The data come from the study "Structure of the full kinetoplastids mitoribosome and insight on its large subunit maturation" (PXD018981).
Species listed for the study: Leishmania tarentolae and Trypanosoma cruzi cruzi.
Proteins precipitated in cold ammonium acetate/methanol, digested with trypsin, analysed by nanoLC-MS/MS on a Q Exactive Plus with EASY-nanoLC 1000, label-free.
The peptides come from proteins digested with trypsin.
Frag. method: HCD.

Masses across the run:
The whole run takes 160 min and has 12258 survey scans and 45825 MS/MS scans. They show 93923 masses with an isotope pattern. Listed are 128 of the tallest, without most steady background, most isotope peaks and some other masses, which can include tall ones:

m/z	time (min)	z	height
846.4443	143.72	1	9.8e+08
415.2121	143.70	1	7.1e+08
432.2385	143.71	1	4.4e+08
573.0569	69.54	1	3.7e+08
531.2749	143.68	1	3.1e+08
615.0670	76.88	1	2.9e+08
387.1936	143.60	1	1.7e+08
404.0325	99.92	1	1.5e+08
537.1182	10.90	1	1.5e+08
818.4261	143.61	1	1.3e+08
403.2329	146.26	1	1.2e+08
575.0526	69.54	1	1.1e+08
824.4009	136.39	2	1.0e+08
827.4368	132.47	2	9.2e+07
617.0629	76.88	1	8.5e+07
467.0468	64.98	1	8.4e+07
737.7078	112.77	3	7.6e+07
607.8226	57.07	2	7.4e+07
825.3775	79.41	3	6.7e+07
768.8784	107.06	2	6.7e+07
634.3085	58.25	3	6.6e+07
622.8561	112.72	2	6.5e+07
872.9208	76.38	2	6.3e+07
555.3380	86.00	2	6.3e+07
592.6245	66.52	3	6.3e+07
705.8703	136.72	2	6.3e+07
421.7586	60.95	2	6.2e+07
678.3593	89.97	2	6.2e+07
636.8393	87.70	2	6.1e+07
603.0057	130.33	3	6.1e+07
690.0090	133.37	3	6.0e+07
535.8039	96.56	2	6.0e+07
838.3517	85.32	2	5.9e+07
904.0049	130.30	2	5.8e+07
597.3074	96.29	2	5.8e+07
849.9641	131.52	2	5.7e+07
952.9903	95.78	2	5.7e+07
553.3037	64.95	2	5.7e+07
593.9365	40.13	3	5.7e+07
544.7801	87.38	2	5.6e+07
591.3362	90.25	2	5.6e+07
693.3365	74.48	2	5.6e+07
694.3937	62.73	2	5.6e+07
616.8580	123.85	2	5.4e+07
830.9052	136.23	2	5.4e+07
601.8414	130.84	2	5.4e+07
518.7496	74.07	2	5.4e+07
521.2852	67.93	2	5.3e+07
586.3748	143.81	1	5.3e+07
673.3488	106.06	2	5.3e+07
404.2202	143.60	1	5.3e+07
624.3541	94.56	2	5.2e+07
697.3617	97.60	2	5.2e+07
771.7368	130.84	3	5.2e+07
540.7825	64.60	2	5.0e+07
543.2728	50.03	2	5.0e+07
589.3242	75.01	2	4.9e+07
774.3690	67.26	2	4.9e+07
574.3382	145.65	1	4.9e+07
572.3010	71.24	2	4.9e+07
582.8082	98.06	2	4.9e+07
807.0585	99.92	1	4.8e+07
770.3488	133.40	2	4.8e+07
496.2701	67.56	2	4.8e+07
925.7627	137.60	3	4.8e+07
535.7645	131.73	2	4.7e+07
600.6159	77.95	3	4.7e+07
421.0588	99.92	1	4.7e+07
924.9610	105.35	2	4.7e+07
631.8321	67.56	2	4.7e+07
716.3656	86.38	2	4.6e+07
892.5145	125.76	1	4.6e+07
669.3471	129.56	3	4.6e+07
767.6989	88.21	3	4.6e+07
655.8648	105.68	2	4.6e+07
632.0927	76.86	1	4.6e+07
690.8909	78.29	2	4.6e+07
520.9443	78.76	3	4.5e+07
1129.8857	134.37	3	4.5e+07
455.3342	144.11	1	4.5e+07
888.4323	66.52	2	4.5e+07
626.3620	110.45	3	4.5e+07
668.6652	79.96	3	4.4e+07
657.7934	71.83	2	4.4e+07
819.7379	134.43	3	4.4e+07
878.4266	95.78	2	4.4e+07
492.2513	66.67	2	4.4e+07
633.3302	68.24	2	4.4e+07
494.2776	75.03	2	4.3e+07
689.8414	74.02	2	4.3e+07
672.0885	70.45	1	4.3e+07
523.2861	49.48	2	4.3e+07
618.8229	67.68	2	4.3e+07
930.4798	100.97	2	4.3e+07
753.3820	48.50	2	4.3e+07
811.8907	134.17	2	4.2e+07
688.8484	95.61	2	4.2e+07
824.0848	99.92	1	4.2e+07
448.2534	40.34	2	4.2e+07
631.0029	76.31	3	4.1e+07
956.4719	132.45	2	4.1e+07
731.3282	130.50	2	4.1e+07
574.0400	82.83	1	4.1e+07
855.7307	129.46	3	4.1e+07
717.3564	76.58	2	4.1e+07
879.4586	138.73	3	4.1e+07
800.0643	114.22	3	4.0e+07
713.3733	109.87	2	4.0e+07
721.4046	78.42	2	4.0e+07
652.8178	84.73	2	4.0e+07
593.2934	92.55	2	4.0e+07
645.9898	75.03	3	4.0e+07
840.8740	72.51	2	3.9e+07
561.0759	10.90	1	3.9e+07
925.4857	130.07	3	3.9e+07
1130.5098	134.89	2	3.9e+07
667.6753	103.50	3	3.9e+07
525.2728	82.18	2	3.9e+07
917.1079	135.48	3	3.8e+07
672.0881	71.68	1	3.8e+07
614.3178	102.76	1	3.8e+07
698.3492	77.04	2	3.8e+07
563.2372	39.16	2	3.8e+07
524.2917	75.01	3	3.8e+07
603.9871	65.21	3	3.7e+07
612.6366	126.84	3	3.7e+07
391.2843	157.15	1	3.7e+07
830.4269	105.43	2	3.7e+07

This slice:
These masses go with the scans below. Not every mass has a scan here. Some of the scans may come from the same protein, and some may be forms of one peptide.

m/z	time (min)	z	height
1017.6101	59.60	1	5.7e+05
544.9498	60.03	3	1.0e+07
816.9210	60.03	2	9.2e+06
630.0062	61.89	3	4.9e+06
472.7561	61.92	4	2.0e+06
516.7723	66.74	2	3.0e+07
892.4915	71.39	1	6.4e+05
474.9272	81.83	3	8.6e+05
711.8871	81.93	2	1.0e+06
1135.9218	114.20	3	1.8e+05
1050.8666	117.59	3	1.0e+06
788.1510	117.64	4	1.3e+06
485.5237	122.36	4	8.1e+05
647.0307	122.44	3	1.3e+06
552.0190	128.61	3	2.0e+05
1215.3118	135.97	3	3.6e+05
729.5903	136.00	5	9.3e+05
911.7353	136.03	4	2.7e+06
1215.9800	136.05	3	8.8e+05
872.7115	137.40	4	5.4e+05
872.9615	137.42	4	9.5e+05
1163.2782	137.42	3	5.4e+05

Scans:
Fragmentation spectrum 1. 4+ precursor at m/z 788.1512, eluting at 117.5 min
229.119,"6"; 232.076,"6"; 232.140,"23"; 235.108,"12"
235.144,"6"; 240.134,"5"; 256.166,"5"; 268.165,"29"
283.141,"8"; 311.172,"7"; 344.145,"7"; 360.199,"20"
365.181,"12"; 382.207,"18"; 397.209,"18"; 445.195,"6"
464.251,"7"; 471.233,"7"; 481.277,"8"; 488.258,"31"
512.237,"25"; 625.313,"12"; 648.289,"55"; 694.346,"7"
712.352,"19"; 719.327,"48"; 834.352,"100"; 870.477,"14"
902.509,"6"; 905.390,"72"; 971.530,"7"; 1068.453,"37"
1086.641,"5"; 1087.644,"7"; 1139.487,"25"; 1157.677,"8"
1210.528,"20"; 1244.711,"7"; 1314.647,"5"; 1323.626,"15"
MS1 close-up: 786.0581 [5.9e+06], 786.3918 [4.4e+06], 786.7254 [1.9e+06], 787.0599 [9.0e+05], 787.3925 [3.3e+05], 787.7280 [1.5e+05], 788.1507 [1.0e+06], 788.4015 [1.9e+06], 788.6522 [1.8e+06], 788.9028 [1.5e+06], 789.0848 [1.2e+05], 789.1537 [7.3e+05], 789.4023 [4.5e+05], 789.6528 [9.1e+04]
Matched peaks:
y2: 232.140
y3: 360.199
y4: 488.258
y5: 648.289
y6: 719.327
y7: 834.352
y8: 905.390
y9: 1068.453
y10: 1139.487
y11: 1210.528
b3: 311.172
b4: 382.207
b5: 481.277
y4-NH3: 471.233
b4-NH3: 365.181
b5-NH3: 464.251
internal-VE: 229.119
internal-AC[Carbamidomethyl]: 232.076
internal-AY: 235.108
internal-LAA: 256.166
internal-PAV: 268.165
internal-NPA: 283.141
internal-VED: 344.145
internal-PAVE: 397.209
internal-EDLS: 445.195
internal-PAVED: 512.237
Suggested sequence: VNPAVEDLSPAQQHKLVLAAYADAC[Carbamidomethyl]QQGR (high, 99%)

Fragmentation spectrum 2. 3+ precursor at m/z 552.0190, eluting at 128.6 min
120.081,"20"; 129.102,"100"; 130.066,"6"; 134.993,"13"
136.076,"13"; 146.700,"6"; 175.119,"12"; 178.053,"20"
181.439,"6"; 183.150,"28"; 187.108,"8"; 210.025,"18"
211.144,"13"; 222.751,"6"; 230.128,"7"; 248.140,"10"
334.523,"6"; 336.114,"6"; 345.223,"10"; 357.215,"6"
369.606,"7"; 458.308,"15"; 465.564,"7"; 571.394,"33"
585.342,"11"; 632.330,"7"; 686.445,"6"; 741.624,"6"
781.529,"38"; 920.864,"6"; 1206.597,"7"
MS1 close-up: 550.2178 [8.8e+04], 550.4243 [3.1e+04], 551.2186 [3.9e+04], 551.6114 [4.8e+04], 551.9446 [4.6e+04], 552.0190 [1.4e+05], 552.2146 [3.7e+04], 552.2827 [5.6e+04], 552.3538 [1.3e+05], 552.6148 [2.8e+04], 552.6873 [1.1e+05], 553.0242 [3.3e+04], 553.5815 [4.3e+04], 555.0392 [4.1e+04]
Matched peaks:
y1: 175.119
y3: 345.223
y4: 458.308
y5: 571.394
y7: 781.529
a2: 248.140
internal-LKD: 357.215
immonium F: 120.081
Suggested sequence: QFLKDLKPIILGIR (fairly high, 90%)

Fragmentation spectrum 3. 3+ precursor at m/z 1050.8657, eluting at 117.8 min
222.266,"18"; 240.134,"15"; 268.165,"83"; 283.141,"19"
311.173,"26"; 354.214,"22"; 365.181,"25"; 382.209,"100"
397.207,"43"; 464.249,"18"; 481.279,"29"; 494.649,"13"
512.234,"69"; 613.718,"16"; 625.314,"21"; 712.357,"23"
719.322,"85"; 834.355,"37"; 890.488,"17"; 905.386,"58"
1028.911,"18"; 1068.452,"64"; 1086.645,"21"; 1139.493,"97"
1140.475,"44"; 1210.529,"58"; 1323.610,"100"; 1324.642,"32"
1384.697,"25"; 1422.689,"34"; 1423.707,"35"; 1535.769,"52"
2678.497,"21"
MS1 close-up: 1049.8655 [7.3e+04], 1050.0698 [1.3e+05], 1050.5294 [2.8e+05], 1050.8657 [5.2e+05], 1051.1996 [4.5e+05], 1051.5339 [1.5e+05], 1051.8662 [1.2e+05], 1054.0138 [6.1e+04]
Matched peaks:
y6: 719.322
y7: 834.355
y8: 905.386
y9: 1068.452
y10: 1139.493
y11: 1210.529
y12: 1323.610
y13: 1422.689
y14: 1535.769
y25²⁺: 1384.697
b3: 311.173
b4: 382.209
b5: 481.279
b4-NH3: 365.181
b5-NH3: 464.249
a4: 354.214
internal-PAV: 268.165
internal-NPA: 283.141
internal-PAVE: 397.207
internal-PAVED: 512.234
Suggested sequence: VNPAVEDLSPAQQHKLVLAAYADAC[Carbamidomethyl]QQGR via the M+1 peak (fairly high, 90%)

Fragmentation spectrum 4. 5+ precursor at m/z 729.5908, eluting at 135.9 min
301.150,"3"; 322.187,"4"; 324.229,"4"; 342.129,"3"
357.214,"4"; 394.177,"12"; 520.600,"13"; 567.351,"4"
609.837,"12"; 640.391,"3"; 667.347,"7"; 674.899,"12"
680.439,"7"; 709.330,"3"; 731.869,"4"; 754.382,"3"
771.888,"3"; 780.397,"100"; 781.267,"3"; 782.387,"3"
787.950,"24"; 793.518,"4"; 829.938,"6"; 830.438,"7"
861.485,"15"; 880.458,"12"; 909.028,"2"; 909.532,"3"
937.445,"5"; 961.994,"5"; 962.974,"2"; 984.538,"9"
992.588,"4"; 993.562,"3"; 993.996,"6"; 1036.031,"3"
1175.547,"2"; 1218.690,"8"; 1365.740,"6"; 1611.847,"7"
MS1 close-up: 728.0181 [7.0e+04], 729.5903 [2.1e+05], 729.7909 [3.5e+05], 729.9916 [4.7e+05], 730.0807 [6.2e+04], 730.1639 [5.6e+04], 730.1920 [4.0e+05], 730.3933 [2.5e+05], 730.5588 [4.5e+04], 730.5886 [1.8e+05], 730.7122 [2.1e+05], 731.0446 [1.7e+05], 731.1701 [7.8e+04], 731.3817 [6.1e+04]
Matched peaks:
y11²⁺: 609.837
y12²⁺: 667.347
y13²⁺: 731.869
y14²⁺: 780.397
y14³⁺: 520.600
y15²⁺: 829.938
y16²⁺: 880.458
y17²⁺: 961.994
b3: 357.214
b5: 567.351
b6: 680.439
b7: 793.518
b12²⁺: 674.899
b14²⁺: 787.950
b15²⁺: 861.485
y6-NH3: 640.391
y14-NH3²⁺: 771.888
b17-H2O²⁺: 984.538
internal-PII: 324.229
internal-PED: 342.129
y15²⁺+i: 830.438
Suggested sequence: DLKPIILGIRDNPEFYTVPEDSMETIGGVLRR (fairly high, 90%)

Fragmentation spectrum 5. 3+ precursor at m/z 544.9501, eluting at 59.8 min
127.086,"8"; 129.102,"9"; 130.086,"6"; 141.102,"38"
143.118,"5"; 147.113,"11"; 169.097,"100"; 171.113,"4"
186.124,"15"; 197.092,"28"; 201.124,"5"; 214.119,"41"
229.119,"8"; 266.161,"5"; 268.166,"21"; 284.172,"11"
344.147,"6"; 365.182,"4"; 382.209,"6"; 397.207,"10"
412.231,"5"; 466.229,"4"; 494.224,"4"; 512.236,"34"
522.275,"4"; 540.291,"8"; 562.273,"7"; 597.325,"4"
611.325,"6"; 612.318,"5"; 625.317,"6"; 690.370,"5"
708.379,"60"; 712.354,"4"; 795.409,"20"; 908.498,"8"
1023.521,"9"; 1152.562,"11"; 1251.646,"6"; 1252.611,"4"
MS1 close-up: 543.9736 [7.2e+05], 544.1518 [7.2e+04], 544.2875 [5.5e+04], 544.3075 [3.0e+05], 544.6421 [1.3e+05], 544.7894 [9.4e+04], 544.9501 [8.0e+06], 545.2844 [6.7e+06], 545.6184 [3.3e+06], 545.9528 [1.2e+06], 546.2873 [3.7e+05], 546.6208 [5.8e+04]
Matched peaks:
y1: 147.113
y2: 284.172
y3: 412.231
y4: 540.291
y5: 611.325
y6: 708.379
y7: 795.409
y8: 908.498
y9: 1023.521
y10: 1152.562
y11: 1251.646
b2: 214.119
b4: 382.209
y1-H2O: 129.102
y1-NH3: 130.086
y2-H2O: 266.161
b2-NH3: 197.092
b4-NH3: 365.182
a2: 186.124
internal-PA-CO: 141.102
internal-AV-CO: 143.118
internal-PA: 169.097
internal-AV: 171.113
internal-LS: 201.124
internal-VE: 229.119
internal-PAV: 268.166
internal-VED: 344.147
internal-PAVE: 397.207
internal-PAVED: 512.236
internal-PAQQH: 562.273
internal-PAVEDL: 625.317
Suggested sequence: VNPAVEDLSPAQQHK (high, 99%)

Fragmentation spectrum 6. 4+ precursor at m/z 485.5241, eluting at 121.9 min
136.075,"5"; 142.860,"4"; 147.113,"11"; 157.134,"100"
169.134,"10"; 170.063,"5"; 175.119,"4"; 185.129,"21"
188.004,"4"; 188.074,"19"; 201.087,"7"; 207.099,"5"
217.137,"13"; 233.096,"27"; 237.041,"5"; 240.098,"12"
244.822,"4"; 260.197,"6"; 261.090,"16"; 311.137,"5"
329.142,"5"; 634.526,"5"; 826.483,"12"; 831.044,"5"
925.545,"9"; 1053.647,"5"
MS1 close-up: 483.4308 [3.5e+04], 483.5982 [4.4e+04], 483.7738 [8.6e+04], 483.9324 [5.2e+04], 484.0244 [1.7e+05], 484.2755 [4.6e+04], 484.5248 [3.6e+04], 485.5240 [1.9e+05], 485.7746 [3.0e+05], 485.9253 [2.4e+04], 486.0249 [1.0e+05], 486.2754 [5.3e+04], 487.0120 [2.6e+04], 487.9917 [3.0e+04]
Matched peaks:
y1: 147.113
y2: 260.197
y6: 826.483
y7: 925.545
y8: 1053.647
b2: 185.129
a2: 157.134
internal-AE: 201.087
internal-ME-CO: 233.096
internal-ME: 261.090
immonium Y: 136.075
Suggested sequence: ALMEQAELKVYKQFLK (fairly high, 90%)

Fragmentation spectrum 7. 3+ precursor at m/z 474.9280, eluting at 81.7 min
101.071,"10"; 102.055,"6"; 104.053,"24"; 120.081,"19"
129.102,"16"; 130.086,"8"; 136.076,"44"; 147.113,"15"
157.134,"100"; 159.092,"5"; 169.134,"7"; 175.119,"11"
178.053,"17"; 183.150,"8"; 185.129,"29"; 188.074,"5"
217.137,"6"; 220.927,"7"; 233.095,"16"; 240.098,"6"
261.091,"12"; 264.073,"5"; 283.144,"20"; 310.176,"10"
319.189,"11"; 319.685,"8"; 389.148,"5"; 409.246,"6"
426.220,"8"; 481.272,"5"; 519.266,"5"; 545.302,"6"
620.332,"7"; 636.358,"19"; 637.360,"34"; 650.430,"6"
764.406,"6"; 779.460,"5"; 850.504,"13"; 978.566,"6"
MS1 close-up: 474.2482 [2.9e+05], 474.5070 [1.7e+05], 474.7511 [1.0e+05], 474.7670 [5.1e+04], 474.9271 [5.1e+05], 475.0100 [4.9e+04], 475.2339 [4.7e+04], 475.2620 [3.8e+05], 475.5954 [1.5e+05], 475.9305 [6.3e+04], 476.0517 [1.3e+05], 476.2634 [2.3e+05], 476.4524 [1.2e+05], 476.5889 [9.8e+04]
Against scan 6, this peptide measures about 516.31 Da lighter. The peaks in common include scan 6's b2 and y1. Shifted by that mass: scan 6's y6 to 310.176 (y2 here), y7 to 409.246 (y3 here).
Matched peaks:
y1: 147.113
y2: 310.176
y3: 409.246
y5: 650.430
y6: 779.460
y7: 850.504
y8: 978.566
b2: 185.129
y1-H2O: 129.102
y1-NH3: 130.086
y8-NH3²⁺: 481.272
y9-H2O²⁺: 545.302
a2: 157.134
internal-ME-CO: 233.095
internal-ME: 261.091
internal-MEQ: 389.148
immonium Q: 101.071
immonium E: 102.055
immonium M: 104.053
immonium Y: 136.076
Suggested sequence: ALMEQAELKVYK (high, 99%)

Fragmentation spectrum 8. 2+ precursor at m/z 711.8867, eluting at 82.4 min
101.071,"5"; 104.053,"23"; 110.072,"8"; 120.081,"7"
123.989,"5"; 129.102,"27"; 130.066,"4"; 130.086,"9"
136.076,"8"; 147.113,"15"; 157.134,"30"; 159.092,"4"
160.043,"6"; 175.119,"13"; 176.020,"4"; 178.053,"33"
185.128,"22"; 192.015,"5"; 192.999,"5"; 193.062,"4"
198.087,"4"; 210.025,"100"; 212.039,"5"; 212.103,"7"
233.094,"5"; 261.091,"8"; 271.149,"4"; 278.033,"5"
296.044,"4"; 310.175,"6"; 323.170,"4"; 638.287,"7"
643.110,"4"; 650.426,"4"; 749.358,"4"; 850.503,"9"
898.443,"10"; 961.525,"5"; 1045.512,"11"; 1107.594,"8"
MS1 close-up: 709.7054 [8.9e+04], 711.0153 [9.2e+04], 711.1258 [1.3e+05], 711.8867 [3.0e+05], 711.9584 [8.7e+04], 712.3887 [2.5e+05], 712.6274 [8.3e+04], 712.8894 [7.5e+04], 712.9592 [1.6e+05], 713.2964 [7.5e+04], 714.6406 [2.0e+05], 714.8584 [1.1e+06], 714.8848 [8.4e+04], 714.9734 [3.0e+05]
Same neutral mass as scan 7, in a different charge state. Recurring here: scan 7's b2, y1, y2, y5 and y7.
Matched peaks:
y1: 147.113
y2: 310.175
y5: 650.426
y7: 850.503
y9: 1107.594
b2: 185.128
y1-H2O: 129.102
y1-NH3: 130.086
y8-NH3: 961.525
a2: 157.134
immonium Q: 101.071
immonium M: 104.053
immonium Y: 136.076
Suggested sequence: ALMEQAELKVYK (high, 99%)

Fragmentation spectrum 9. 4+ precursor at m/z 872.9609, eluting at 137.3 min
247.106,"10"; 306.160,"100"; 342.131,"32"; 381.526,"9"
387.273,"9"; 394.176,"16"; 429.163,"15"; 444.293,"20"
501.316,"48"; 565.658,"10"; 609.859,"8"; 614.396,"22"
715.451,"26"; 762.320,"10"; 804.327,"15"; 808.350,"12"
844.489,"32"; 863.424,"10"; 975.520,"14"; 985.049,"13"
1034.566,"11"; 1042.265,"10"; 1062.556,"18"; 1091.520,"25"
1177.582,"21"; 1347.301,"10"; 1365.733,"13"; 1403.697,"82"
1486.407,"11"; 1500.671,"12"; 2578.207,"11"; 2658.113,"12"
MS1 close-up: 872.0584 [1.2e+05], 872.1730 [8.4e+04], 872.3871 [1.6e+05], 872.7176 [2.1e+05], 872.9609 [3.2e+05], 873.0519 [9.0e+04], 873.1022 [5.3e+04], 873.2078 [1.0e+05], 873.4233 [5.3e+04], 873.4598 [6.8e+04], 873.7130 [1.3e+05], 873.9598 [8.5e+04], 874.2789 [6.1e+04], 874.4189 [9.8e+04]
Matched peaks:
y3: 387.273
y4: 444.293
y5: 501.316
y6: 614.396
y7: 715.451
y8: 844.489
y9: 975.520
y10: 1062.556
y11: 1177.582
y13: 1403.697
b18-NH3²⁺: 1034.566
internal-PED: 342.131
internal-PEDS: 429.163
Suggested sequence: DLKPIILGIRDNPEFYTVPEDSMETIGGVLR via the M+1 peak (fairly high, 90%)

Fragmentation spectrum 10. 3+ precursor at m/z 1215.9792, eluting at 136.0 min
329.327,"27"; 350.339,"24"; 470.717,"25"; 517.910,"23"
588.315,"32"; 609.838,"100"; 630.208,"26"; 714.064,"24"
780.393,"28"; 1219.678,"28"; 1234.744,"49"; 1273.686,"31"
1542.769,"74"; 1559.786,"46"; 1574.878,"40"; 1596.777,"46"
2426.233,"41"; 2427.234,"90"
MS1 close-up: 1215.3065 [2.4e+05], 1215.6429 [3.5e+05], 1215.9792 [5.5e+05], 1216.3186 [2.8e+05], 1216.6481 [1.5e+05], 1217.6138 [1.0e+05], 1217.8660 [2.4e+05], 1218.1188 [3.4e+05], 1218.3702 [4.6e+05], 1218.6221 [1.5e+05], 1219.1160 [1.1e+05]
Matched peaks:
y11²⁺: 609.838
y14: 1559.786
y14²⁺: 780.393
b11: 1234.744
b14: 1574.878
b21: 2426.233
y14-NH3: 1542.769
b21+i: 2427.234
Suggested sequence: DLKPIILGIRDNPEFYTVPEDSMETIGGVLRR via the M+2 peak (low, 60%)

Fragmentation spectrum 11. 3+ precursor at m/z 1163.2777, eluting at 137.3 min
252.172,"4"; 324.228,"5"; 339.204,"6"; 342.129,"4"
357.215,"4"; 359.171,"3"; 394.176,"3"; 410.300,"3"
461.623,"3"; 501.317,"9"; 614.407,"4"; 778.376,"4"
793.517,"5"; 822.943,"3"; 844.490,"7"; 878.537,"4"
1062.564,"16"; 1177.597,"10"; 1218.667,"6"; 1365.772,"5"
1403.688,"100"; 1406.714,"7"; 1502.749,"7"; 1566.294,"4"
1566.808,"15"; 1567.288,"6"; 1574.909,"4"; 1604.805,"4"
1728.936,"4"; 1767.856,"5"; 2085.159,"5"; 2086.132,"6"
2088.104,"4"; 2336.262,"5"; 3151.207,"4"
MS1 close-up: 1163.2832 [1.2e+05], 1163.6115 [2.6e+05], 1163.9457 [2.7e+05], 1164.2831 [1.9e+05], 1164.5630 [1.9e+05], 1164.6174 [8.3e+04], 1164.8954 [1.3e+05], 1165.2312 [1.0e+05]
Matched peaks:
y5: 501.317
y6: 614.407
y8: 844.490
y10: 1062.564
y11: 1177.597
y13: 1403.688
y14: 1502.749
y28²⁺: 1566.294
b3: 357.215
b7: 793.517
b14: 1574.909
b18: 2085.159
b3-H2O: 339.204
internal-PII: 324.228
internal-PED: 342.129
Suggested sequence: DLKPIILGIRDNPEFYTVPEDSMETIGGVLR (fairly high, 90%)

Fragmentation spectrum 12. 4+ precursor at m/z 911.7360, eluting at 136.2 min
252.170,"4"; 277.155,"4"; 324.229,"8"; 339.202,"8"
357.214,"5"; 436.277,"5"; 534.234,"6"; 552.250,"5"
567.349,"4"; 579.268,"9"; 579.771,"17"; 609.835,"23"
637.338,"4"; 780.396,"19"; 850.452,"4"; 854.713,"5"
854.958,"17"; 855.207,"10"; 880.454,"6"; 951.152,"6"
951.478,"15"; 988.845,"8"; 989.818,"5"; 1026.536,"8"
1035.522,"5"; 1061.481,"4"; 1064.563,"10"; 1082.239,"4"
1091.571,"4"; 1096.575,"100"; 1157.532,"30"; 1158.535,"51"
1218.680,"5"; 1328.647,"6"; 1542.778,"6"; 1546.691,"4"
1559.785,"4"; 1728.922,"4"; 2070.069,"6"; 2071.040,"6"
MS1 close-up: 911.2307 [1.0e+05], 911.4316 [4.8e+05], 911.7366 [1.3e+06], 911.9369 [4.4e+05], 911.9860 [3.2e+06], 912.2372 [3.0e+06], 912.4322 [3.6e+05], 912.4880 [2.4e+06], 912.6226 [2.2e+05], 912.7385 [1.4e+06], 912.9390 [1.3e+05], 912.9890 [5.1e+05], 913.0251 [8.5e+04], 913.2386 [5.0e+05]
The same neutral mass as scan 4, in a different charge state and at about the same time. Recurring here: scan 4's b3, b5, y11²⁺, y14²⁺ and y16²⁺.
Matched peaks:
y8²⁺: 436.277
y11²⁺: 609.835
y14: 1559.785
y14²⁺: 780.396
y16²⁺: 880.454
y18²⁺: 1035.522
y25³⁺: 951.152
y26³⁺: 988.845
y27³⁺: 1026.536
y29³⁺: 1096.575
y30⁴⁺: 854.713
b3: 357.214
b5: 567.349
y14-NH3: 1542.778
b3-H2O: 339.202
internal-PII: 324.229
y30⁴⁺+i: 854.958
y30⁴⁺+2i: 855.207
Suggested sequence: DLKPIILGIRDNPEFYTVPEDSMETIGGVLRR (fairly high, 90%)

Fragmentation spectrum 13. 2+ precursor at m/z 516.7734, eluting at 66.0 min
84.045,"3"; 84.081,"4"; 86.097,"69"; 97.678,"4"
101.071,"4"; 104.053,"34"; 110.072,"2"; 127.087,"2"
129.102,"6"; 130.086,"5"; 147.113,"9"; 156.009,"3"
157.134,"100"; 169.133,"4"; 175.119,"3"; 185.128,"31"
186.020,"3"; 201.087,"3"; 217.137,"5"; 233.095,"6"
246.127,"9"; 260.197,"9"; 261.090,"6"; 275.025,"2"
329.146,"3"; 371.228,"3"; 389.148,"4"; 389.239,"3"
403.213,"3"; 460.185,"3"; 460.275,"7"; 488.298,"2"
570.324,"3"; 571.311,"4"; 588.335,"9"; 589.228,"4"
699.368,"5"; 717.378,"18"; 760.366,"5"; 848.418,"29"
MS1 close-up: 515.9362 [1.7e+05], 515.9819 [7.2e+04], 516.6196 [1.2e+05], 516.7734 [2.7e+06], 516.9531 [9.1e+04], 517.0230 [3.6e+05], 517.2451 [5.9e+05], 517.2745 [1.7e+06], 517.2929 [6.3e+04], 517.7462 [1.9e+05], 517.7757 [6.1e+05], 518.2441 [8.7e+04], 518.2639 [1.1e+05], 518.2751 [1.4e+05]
Relative to scan 8, the neutral mass is about 390.23 Da lighter. Recurring here: that scan's b2 and y1. Shifted by that mass: scan 8's y5 to 260.197 (y2 here), y7 to 460.275 (y4 here), y9 to 717.378 (y6 here).
Matched peaks:
y1: 147.113
y2: 260.197
y3: 389.239
y4: 460.275
y5: 588.335
y6: 717.378
y7: 848.418
b2: 185.128
y1-H2O: 129.102
y1-NH3: 130.086
y3-H2O: 371.228
y5-H2O: 570.324
y5-NH3: 571.311
y6-H2O: 699.368
a2: 157.134
internal-AE: 201.087
internal-ME-CO: 233.095
internal-ME: 261.090
internal-EQA: 329.146
internal-MEQ: 389.148
internal-MEQA: 460.185
immonium E-H2O: 84.045
immonium K-NH3: 84.081
immonium L/I: 86.097
immonium Q: 101.071
immonium M: 104.053
Suggested sequence: ALMEQAELK (high, 99%)

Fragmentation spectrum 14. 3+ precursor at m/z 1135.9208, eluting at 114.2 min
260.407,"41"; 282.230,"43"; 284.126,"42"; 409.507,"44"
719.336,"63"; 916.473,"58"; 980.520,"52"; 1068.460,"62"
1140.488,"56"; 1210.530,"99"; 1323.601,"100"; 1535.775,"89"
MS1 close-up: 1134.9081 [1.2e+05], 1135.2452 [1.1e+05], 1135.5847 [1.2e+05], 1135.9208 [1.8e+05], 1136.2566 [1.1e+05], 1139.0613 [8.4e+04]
Matched peaks:
y6: 719.336
y9: 1068.460
y11: 1210.530
y12: 1323.601
y14: 1535.775
b9: 980.520
Suggested sequence: VRVNPAVEDLSPAQQHKLVLAAYADAC[Carbamidomethyl]QQGR via the M+1 peak (low, 55%)

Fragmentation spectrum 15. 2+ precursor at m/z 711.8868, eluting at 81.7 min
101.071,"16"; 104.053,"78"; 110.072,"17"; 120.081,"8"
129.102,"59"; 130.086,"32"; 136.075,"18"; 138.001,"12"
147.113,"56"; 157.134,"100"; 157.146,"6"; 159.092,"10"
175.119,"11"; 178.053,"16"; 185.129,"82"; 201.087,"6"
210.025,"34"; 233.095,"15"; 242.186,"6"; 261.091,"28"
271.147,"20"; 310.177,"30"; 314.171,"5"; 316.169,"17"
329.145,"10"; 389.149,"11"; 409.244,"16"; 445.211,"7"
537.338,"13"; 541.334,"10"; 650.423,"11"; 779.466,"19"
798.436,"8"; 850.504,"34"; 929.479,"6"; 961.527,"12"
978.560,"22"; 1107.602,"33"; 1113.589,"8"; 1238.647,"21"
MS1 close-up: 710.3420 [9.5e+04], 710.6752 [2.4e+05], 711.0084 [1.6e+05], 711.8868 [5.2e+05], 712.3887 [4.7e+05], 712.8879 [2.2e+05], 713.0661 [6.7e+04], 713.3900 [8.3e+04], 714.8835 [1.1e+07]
The same precursor as scan 8. The peaks in common include that scan's b2, y1, y2, y5, y7 and y9.
Matched peaks:
y1: 147.113
y2: 310.177
y3: 409.244
y4: 537.338
y5: 650.423
y6: 779.466
y7: 850.504
y8: 978.560
y9: 1107.602
y10: 1238.647
b2: 185.129
b3: 316.169
b4: 445.211
b10: 1113.589
y1-H2O: 129.102
y1-NH3: 130.086
y8-NH3: 961.527
a2: 157.134
internal-AE: 201.087
internal-ME-CO: 233.095
internal-LK: 242.186
internal-ME: 261.091
internal-AEL: 314.171
internal-EQA: 329.145
internal-MEQ: 389.149
immonium Q: 101.071
immonium M: 104.053
immonium Y: 136.075
Suggested sequence: ALMEQAELKVYK (high, 99%)

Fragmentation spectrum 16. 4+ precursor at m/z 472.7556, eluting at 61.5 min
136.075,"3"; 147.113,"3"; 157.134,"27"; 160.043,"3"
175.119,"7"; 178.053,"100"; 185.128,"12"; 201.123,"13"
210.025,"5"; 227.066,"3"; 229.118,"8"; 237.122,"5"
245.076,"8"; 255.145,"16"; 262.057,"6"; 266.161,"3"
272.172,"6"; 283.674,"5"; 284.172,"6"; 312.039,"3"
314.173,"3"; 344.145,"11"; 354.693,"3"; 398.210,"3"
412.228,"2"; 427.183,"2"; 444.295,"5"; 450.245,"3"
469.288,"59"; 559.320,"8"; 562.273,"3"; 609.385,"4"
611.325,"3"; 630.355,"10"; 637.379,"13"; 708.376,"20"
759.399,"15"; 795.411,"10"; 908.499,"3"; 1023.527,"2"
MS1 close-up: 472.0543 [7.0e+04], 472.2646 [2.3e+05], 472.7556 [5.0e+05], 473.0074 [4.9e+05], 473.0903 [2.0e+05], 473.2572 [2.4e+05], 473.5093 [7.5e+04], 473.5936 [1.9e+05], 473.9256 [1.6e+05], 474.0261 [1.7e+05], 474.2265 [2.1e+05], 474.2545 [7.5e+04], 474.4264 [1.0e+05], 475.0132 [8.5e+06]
Against scan 5, this peptide measures about 255.16 Da heavier. Recurring here: that scan's y1, y2, y3, y5, y6, y7, y8 and y9. Moved by the same mass: that scan's b2 to 469.288 (b4 here), b4 to 637.379 (b6 here).
Matched peaks:
y1: 147.113
y2: 284.172
y3: 412.228
y5: 611.325
y6: 708.376
y6²⁺: 354.693
y7: 795.411
y7²⁺: 398.210
y8: 908.499
y9: 1023.527
b4: 469.288
b5²⁺: 283.674
b6: 637.379
y2-H2O: 266.161
a6: 609.385
internal-VED: 344.145
internal-PAQQH: 562.273
Suggested sequence: VRVNPAVEDLSPAQQHK (high, 99%)

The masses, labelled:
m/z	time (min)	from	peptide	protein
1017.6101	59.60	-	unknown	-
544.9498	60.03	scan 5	VNPAVEDLSPAQQHK	Uncharacterized protein (A0A640KGV0)
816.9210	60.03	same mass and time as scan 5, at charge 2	VNPAVEDLSPAQQHK	Uncharacterized protein (A0A640KGV0)
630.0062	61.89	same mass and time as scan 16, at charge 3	VRVNPAVEDLSPAQQHK	Uncharacterized protein (A0A640KGV0)
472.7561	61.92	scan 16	VRVNPAVEDLSPAQQHK	Uncharacterized protein (A0A640KGV0)
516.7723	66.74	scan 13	ALMEQAELK	Uncharacterized protein (A0A640KGV0)
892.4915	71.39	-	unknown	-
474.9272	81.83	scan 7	ALMEQAELKVYK	Uncharacterized protein (A0A640KGV0)
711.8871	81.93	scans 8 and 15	ALMEQAELKVYK	Uncharacterized protein (A0A640KGV0)
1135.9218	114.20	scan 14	VRVNPAVEDLSPAQQHKLVLAAYADAC[Carbamidomethyl]QQGR via the M+1 peak (uncertain)	Uncharacterized protein (A0A640KGV0), if the peptide is right
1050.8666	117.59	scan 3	VNPAVEDLSPAQQHKLVLAAYADAC[Carbamidomethyl]QQGR via the M+1 peak	Uncharacterized protein (A0A640KGV0)
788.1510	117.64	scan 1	VNPAVEDLSPAQQHKLVLAAYADAC[Carbamidomethyl]QQGR	Uncharacterized protein (A0A640KGV0)
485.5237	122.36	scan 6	ALMEQAELKVYKQFLK	Uncharacterized protein (A0A640KGV0)
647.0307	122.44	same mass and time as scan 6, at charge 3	ALMEQAELKVYKQFLK	Uncharacterized protein (A0A640KGV0)
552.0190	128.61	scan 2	QFLKDLKPIILGIR	Uncharacterized protein (A0A640KGV0)
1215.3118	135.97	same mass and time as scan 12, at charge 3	DLKPIILGIRDNPEFYTVPEDSMETIGGVLRR	Uncharacterized protein (A0A640KGV0)
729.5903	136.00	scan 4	DLKPIILGIRDNPEFYTVPEDSMETIGGVLRR	Uncharacterized protein (A0A640KGV0)
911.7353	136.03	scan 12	DLKPIILGIRDNPEFYTVPEDSMETIGGVLRR	Uncharacterized protein (A0A640KGV0)
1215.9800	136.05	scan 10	DLKPIILGIRDNPEFYTVPEDSMETIGGVLRR via the M+2 peak (uncertain)	Uncharacterized protein (A0A640KGV0), if the peptide is right
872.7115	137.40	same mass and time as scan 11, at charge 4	DLKPIILGIRDNPEFYTVPEDSMETIGGVLR	Uncharacterized protein (A0A640KGV0)
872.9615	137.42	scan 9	DLKPIILGIRDNPEFYTVPEDSMETIGGVLR via the M+1 peak	Uncharacterized protein (A0A640KGV0)
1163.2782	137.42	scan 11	DLKPIILGIRDNPEFYTVPEDSMETIGGVLR	Uncharacterized protein (A0A640KGV0)

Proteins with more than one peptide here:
- Scans 1, 2, 3, 4, 5, 6, 7, 8, 9, 11, 12, 13, 15 and 16: 9 peptides of Uncharacterized protein (LtaPh_2206691, A0A640KGV0). These scans cover residues 73-151 of its 302 residues. Scans 10 and 14 may belong here too.